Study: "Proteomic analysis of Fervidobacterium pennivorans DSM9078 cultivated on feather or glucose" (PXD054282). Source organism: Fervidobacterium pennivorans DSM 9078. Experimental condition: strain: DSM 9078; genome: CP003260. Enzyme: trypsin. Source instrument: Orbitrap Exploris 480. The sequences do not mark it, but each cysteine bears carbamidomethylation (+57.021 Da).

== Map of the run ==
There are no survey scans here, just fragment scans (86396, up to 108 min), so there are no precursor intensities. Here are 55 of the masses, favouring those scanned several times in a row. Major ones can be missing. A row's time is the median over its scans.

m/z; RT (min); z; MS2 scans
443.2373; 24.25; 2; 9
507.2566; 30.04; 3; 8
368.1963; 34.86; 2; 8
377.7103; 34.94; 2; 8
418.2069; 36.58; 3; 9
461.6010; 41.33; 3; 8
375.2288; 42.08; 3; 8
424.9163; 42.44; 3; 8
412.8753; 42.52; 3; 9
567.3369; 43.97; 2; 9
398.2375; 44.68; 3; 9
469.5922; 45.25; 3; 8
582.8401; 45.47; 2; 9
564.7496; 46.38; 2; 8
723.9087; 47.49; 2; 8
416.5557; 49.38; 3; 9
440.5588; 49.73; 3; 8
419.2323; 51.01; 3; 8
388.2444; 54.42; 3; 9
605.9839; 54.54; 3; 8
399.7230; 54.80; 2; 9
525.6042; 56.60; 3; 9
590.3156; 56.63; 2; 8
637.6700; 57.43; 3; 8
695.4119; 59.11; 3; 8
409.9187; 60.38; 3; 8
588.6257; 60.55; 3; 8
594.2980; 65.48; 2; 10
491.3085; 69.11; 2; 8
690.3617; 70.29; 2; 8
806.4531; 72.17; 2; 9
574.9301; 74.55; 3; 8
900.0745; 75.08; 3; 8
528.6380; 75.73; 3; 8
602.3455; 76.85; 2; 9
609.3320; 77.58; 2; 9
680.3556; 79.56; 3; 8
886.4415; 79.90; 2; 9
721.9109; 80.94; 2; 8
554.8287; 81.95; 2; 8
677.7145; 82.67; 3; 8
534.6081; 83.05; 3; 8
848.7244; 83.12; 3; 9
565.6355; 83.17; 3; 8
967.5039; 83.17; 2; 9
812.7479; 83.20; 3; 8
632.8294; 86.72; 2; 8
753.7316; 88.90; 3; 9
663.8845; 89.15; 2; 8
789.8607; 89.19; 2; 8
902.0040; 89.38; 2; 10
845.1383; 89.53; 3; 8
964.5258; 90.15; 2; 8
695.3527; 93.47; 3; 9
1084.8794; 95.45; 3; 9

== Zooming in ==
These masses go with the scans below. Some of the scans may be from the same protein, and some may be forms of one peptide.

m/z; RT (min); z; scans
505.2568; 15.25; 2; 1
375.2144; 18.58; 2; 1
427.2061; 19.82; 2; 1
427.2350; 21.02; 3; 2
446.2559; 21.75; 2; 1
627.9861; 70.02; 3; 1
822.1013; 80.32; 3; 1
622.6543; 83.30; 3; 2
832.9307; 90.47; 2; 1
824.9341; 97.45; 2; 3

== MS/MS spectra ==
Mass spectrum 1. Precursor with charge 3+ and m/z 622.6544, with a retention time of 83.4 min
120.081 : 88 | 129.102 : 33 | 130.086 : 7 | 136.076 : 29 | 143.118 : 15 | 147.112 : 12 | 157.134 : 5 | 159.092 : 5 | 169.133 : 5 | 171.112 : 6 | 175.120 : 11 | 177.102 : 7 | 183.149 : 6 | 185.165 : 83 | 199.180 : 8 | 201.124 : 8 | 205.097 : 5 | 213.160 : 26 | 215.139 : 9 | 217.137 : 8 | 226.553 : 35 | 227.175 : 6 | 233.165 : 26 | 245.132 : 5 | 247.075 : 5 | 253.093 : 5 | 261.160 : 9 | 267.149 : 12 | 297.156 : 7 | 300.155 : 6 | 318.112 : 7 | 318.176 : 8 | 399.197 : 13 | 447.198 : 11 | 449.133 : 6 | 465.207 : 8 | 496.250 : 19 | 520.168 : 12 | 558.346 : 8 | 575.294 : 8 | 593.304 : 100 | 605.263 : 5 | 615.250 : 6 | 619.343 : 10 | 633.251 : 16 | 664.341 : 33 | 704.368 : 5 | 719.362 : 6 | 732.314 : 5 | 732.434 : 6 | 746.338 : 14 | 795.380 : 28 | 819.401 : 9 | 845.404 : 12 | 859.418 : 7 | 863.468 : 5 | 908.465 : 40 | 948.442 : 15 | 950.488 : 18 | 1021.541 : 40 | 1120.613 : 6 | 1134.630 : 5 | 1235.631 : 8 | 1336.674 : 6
Sequence: LVSDMDALILMAPPHDK (prob. 99%)
Annotated peaks: y1 147.112, y3 399.197, y4 496.250, y5 593.304, y5²⁺ 297.156, y6 664.341, y7 795.380, y8 908.465, y9 1021.541, y10 1134.630, b2 213.160, b7 732.314, b8 845.404, y1-H2O 129.102, y1-NH3 130.086, y5-H2O 575.294, a2 185.165, internal-LI-CO 199.180, internal-LM-CO 217.137, internal-LI 227.175, internal-LM 245.132, internal-DM 247.075, internal-HD 253.093, internal-DAL 300.155, internal-MDA 318.112, internal-PPHD 447.198, internal-SDMD 449.133
Likely also present: IFGITTDVASMITDQKK (3+), giving b2 261.160, y5 619.343, y7 863.468, y11 1235.631, y12 1336.674

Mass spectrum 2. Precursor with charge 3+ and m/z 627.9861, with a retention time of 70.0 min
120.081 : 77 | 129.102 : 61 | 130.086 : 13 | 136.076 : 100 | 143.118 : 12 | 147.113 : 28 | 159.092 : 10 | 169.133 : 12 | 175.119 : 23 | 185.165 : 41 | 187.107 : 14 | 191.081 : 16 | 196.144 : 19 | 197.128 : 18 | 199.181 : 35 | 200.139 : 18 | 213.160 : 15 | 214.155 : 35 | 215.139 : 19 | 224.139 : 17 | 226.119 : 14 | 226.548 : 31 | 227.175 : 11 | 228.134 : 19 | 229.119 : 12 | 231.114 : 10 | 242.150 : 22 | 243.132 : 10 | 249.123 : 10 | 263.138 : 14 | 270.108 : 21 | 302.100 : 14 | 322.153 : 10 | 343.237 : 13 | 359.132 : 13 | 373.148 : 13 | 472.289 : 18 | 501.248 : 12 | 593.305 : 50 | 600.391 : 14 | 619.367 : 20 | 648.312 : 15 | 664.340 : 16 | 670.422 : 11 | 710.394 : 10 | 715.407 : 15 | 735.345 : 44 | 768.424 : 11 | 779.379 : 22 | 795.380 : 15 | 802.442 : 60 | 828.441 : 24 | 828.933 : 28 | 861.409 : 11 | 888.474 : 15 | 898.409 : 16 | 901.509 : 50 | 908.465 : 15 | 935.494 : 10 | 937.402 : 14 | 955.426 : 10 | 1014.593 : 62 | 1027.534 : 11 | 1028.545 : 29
Compared with scan 1, the neutral mass is about 16.00 Da heavier. Shared peaks include scan 1's b2, y1, y5, y6, y7 and y8. Moved by the same mass: scan 1's b8 to 861.409.
Sequence: LVSDM[+15.9949]DALILMAPPHDK (prob. 90%)
Annotated peaks: y1 147.113, y5 593.305, y6 664.340, y7 795.380, y8 908.465, b2 213.160, b8 861.409, y1-H2O 129.102, y1-NH3 130.086, a2 185.165

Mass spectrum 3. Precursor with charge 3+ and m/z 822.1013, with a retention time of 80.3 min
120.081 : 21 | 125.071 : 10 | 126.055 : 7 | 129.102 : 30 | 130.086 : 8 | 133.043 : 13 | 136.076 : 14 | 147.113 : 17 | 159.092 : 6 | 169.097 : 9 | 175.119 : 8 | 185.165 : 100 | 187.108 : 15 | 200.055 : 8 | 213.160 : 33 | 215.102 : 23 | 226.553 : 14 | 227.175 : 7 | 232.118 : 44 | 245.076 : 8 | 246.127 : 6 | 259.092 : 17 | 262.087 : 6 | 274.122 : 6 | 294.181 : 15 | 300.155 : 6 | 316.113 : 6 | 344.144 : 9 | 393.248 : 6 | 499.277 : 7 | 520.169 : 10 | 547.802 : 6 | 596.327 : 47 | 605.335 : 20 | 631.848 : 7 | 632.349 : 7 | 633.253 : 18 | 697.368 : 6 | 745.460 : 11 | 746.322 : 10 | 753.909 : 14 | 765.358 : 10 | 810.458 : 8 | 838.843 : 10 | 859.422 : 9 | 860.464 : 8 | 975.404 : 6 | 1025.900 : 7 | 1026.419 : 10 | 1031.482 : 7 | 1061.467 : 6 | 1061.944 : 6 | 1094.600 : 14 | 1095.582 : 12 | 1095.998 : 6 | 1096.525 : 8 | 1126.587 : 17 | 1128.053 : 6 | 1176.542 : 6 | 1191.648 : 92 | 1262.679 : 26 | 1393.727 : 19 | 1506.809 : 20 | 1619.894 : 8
Against scan 1, this peptide measures about 598.34 Da heavier. Recurring here: scan 1's b2. Shifted by that mass, divided by the ion's charge: scan 1's y1 to 745.460 (y6 here), y4 to 1094.600 (y9 here), y5 to 1191.648 (y10 here), y5²⁺ to 596.327 (y10²⁺ here), y6 to 1262.679 (y11 here).
Sequence: LVSDMDALILMAPPHDKITVER (prob. 90%)
Annotated peaks: y1 175.119, y6 745.460, y8²⁺ 499.277, y9 1094.600, y9²⁺ 547.802, y10 1191.648, y10²⁺ 596.327, y11 1262.679, y11²⁺ 631.848, y12 1393.727, y12²⁺ 697.368, y13 1506.809, y13²⁺ 753.909, y14 1619.894, y14²⁺ 810.458, y20²⁺ 1126.587, b2 213.160, a2 185.165, internal-AP 169.097, internal-VS 187.108, internal-LI 227.175, internal-DAL 300.155, y11²⁺ M+1 632.349

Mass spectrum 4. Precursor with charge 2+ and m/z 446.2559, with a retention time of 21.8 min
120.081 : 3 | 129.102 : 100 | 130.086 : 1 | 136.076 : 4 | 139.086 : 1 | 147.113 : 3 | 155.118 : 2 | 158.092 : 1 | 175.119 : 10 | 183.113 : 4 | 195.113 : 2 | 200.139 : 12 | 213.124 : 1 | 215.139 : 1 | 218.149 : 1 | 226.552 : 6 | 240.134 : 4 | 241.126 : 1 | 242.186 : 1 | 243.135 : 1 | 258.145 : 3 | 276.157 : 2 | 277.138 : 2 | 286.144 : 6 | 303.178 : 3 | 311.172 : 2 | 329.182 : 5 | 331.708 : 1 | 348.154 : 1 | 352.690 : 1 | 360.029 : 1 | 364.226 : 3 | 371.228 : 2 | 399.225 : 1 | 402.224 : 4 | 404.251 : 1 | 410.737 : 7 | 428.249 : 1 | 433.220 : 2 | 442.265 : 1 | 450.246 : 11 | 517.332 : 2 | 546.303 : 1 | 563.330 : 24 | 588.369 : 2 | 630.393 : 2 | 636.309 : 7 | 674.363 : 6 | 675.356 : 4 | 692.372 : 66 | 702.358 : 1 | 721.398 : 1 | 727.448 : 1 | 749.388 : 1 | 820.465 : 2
Sequence: AKELFQR (prob. 99%)
Annotated peaks: y1 175.119, y2 303.178, y3 450.246, y4 563.330, y5 692.372, y6 820.465, y6²⁺ 410.737, b2 200.139, b3 329.182, b4 442.265, y1-NH3 158.092, y3-NH3 433.220, y4-NH3 546.303, y5-H2O 674.363, y6-NH3²⁺ 402.224, b2-NH3 183.113, b3-H2O 311.172, b4-NH3²⁺ 213.124, internal-EL-CO 215.139, internal-KE-H2O 240.134, internal-EL 243.135, internal-KE 258.145, internal-KEL 371.228, imm(F) 120.081

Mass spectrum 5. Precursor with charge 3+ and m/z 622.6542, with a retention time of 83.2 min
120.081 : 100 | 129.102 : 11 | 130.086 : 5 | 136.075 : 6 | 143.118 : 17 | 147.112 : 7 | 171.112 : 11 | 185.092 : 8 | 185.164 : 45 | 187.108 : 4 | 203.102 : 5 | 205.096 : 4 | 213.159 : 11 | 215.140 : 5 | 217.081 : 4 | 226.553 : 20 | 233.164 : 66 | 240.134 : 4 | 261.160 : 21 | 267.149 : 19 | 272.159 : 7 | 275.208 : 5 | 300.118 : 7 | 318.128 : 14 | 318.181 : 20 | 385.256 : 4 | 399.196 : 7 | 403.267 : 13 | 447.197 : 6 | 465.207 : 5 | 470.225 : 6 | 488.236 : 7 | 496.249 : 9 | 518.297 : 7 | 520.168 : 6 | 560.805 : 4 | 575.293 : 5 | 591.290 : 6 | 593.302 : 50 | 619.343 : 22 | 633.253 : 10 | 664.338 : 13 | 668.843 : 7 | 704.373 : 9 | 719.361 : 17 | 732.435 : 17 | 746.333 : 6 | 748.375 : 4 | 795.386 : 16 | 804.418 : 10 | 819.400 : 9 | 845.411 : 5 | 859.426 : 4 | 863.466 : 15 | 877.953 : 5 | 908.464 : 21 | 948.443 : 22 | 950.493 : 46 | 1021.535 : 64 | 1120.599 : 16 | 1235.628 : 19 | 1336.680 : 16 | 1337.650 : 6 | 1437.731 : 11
Same precursor as scan 1 and at about the same time. The peaks in common include that scan's b8, y1, y3, y4, y5, y6, y7 and y8.
Sequence: LVSDMDALILMAPPHDK (prob. 99%)
Annotated peaks: y1 147.112, y3 399.196, y4 496.249, y5 593.302, y6 664.338, y7 795.386, y8 908.464, b2 213.159, b8 845.411, y1-H2O 129.102, y1-NH3 130.086, y5-H2O 575.293, a2 185.164, internal-PPHD 447.197
Likely also present: IFGITTDVASMITDQKK (3+), giving b2 261.160, y2 275.208, b3 318.181, y3 403.267, y5 619.343, y7 863.466, y8 950.493, y9 1021.535, y10 1120.599, y11 1235.628, y12 1336.680

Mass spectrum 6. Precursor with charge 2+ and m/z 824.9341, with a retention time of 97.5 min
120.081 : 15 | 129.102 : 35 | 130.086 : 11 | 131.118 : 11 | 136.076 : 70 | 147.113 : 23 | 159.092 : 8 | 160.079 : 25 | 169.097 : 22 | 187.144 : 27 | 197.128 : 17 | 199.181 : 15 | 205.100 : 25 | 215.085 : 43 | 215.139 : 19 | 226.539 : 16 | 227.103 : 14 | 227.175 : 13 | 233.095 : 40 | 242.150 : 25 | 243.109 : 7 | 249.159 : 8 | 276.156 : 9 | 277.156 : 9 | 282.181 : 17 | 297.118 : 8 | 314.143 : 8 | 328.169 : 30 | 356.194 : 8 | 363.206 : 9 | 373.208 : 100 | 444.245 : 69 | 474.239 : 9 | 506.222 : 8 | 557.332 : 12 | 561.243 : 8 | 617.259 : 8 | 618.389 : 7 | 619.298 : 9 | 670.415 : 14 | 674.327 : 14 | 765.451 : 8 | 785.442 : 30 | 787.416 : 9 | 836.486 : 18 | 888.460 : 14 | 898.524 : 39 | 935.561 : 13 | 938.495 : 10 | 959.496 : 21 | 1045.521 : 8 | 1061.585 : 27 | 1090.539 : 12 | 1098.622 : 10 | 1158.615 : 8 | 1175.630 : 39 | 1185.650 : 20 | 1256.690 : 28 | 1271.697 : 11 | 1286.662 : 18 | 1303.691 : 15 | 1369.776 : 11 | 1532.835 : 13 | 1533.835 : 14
Sequence: MTLQNYIDLIAPEK (prob. 99%)
Annotated peaks: y1 147.113, y2 276.156, y3 373.208, y4 444.245, y5 557.332, y6 670.415, y7 785.442, y8 898.524, y9 1061.585, y10 1175.630, y11 1303.691, b2 233.095, b4 474.239, y1-H2O 129.102, y1-NH3 130.086, y11-NH3 1286.662, b2-H2O 215.085, b3-H2O 328.169, a2 205.100, internal-AP 169.097, internal-LI-CO 199.181, internal-PE 227.103, internal-LI 227.175, internal-LQ 242.150, internal-QN 243.109, internal-YI-CO 249.159, internal-YI 277.156, internal-IAP 282.181, internal-LQN 356.194, internal-NYID 506.222, imm(Y) 136.076
Likely also present: LTENAQPAIYLASYVAFTELKK (3+), giving b2 215.139, y6 765.451, y7 836.486, y8 935.561, b9 938.495, y9 1098.622, y10 1185.650, y11 1256.690, y12 1369.776, y13 1532.835

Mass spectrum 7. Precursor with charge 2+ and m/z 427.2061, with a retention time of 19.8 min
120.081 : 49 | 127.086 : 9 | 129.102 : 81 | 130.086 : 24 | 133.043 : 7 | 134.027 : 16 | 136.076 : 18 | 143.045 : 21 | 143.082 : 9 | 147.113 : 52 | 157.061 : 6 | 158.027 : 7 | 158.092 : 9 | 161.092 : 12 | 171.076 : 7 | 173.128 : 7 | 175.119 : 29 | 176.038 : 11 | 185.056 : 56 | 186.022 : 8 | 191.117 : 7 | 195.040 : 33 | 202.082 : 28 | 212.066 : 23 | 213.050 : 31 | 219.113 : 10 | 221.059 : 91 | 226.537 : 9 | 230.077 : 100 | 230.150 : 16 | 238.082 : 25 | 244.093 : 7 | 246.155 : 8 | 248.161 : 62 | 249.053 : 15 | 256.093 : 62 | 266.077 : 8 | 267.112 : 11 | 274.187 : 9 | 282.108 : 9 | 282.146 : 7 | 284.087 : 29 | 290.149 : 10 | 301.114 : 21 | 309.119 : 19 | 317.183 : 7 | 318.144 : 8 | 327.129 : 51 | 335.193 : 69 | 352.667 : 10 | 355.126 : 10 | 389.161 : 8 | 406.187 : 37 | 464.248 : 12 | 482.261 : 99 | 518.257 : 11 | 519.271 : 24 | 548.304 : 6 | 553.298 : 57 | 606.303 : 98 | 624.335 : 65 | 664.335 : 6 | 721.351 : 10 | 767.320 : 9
Sequence: DNAAFSTK (prob. 99%)
Annotated peaks: y1 147.113, y2 248.161, y3 335.193, y4 482.261, y5 553.298, y6 624.335, b2 230.077, b3 301.114, y1-H2O 129.102, y1-NH3 130.086, y2-H2O 230.150, y3-H2O 317.183, y4-H2O 464.248, y7-NH3 721.351, b2-H2O 212.066, b2-NH3 213.050, b3-NH3 284.087, b4-NH3 355.126, a2 202.082, internal-AA 143.082, internal-AF-CO 191.117, internal-AF 219.113, internal-AAF 290.149, imm(F) 120.081

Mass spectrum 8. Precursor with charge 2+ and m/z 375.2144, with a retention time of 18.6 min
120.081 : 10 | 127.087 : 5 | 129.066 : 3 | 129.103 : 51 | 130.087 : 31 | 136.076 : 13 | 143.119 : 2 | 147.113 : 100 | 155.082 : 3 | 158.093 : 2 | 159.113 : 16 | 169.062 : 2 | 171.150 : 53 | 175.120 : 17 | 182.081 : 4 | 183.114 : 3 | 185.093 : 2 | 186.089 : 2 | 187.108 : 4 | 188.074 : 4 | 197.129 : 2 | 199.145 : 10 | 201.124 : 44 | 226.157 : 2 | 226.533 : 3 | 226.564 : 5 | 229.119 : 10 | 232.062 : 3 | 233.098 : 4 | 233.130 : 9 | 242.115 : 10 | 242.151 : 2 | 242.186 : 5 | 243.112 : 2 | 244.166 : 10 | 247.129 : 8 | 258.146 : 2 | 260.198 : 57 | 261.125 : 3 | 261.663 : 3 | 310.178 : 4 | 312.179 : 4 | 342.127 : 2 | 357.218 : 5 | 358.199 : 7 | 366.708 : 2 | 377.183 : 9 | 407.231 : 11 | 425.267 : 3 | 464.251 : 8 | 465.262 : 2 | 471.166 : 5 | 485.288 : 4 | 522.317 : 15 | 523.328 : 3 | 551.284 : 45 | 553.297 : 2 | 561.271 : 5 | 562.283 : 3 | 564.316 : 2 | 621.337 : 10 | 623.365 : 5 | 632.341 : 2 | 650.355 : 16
Sequence: no confident match

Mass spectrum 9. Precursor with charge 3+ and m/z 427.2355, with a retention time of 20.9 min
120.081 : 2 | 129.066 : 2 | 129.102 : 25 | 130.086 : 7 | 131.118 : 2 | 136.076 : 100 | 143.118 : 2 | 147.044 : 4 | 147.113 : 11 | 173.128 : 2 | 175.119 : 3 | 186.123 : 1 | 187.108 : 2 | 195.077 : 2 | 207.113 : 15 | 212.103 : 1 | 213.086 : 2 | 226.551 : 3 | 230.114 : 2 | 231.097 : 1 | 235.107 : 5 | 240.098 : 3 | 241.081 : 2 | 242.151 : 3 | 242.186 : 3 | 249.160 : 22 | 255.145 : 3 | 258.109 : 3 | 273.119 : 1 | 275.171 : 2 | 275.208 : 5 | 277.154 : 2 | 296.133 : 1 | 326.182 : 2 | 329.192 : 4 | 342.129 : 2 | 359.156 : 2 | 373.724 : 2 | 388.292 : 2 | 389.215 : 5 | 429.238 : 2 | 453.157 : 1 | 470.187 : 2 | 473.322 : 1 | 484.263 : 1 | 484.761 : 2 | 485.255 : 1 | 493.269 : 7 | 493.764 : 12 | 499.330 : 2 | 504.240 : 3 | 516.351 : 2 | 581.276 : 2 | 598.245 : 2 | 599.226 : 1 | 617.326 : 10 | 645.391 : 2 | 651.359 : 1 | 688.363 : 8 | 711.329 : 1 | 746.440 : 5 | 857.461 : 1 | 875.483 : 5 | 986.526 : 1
Sequence: YIQETEQLKK (prob. 99%)
Annotated peaks: y1 147.113, y2 275.208, y3 388.292, y4 516.351, y5 645.391, y6 746.440, y6²⁺ 373.724, y7 875.483, b2 277.154, y1-H2O 129.102, y1-NH3 130.086, y7-H2O²⁺ 429.238, y8-H2O²⁺ 493.269, y8-NH3²⁺ 493.764, a2 249.160, internal-ET-H2O 213.086, internal-QE-CO 230.114, internal-ET 231.097, internal-QE-H2O 240.098, internal-IQ 242.151, internal-LK 242.186, internal-QE 258.109, internal-QET 359.156, imm(Y) 136.076

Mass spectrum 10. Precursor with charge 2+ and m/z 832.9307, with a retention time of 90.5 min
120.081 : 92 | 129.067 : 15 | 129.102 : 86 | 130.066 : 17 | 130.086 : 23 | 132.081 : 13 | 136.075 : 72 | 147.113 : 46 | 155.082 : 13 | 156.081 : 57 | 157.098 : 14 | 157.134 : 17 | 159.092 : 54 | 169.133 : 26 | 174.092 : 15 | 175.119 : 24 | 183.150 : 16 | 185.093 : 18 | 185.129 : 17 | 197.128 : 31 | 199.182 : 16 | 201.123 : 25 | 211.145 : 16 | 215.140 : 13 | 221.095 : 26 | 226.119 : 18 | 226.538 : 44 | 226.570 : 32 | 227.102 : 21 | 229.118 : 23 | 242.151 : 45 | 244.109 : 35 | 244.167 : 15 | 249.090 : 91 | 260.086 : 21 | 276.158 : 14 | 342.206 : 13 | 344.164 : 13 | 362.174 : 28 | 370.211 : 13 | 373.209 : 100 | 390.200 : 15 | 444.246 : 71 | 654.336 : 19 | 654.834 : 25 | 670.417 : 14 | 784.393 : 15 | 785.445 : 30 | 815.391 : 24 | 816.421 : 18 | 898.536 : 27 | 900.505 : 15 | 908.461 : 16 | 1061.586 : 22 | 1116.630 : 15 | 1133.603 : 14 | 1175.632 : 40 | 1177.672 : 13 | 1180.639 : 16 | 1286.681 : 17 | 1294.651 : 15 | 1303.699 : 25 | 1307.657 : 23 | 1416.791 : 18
Compared with scan 6, the neutral mass is about 15.99 Da heavier. Shared peaks include scan 6's y3, y4, y6, y7, y8, y9, y10 and y11. Shifted by that mass: that scan's b2 to 249.090.
Sequence: M[+15.9949]TLQNYIDLIAPEK (prob. 99%)
Annotated peaks: y1 147.113, y2 276.158, y3 373.209, y4 444.246, y6 670.417, y7 785.445, y8 898.536, y9 1061.586, y10 1175.632, y11 1303.699, y12 1416.791, b2 249.090, b3 362.174, y1-H2O 129.102, y1-NH3 130.086, y11-NH3 1286.681, b2-CH4SO 185.093, b3-H2O 344.164, a2 221.095, internal-IDL 342.206, imm(Y) 136.075

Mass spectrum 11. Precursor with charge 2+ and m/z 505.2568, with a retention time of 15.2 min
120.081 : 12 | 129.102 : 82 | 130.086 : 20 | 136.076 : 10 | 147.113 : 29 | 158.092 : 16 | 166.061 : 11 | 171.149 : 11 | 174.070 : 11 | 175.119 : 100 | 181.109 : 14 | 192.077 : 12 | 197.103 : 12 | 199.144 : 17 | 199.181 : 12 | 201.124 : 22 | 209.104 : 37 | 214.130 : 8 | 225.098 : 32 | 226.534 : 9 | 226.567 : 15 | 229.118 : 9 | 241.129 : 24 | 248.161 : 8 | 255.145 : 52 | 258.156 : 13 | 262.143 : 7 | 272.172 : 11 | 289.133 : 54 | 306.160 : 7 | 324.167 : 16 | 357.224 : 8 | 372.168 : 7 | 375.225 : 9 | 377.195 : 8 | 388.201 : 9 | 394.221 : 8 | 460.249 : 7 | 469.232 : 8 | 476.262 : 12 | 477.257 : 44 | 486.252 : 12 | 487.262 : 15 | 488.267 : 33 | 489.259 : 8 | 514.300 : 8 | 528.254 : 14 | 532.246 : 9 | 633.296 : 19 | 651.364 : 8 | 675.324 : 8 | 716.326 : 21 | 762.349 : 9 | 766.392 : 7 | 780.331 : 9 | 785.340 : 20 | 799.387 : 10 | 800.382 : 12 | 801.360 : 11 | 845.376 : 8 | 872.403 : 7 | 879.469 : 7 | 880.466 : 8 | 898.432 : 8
Sequence: unassigned

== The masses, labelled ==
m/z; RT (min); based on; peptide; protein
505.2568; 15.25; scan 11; unknown; -
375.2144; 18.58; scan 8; unknown; -
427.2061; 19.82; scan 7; DNAAFSTK; ABC-type maltose transport systems, permease component (H9UC49)
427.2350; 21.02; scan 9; YIQETEQLKK; ABC-type maltose transport systems, permease component (H9UC49)
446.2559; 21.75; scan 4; AKELFQR; ABC-type maltose transport systems, permease component (H9UC49)
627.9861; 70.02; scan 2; LVSDM[+15.9949]DALILMAPPHDK; ABC-type maltose transport systems, permease component (H9UC49)
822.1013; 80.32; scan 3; LVSDMDALILMAPPHDKITVER; ABC-type maltose transport systems, permease component (H9UC49)
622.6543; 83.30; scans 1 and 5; LVSDMDALILMAPPHDK; ABC-type maltose transport systems, permease component (H9UC49)
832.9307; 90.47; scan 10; M[+15.9949]TLQNYIDLIAPEK; ABC-type maltose transport systems, permease component (H9UC49)
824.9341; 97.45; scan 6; MTLQNYIDLIAPEK; ABC-type maltose transport systems, permease component (H9UC49)

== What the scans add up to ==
- Scans 1, 2, 3, 4, 5, 6, 7, 9 and 10: 6 peptides of ABC-type maltose transport systems, permease component (Ferpe_0982, H9UC49). These scans cover residues 36-43, 49-62, 67-95 and 103-112 of its 803 residues.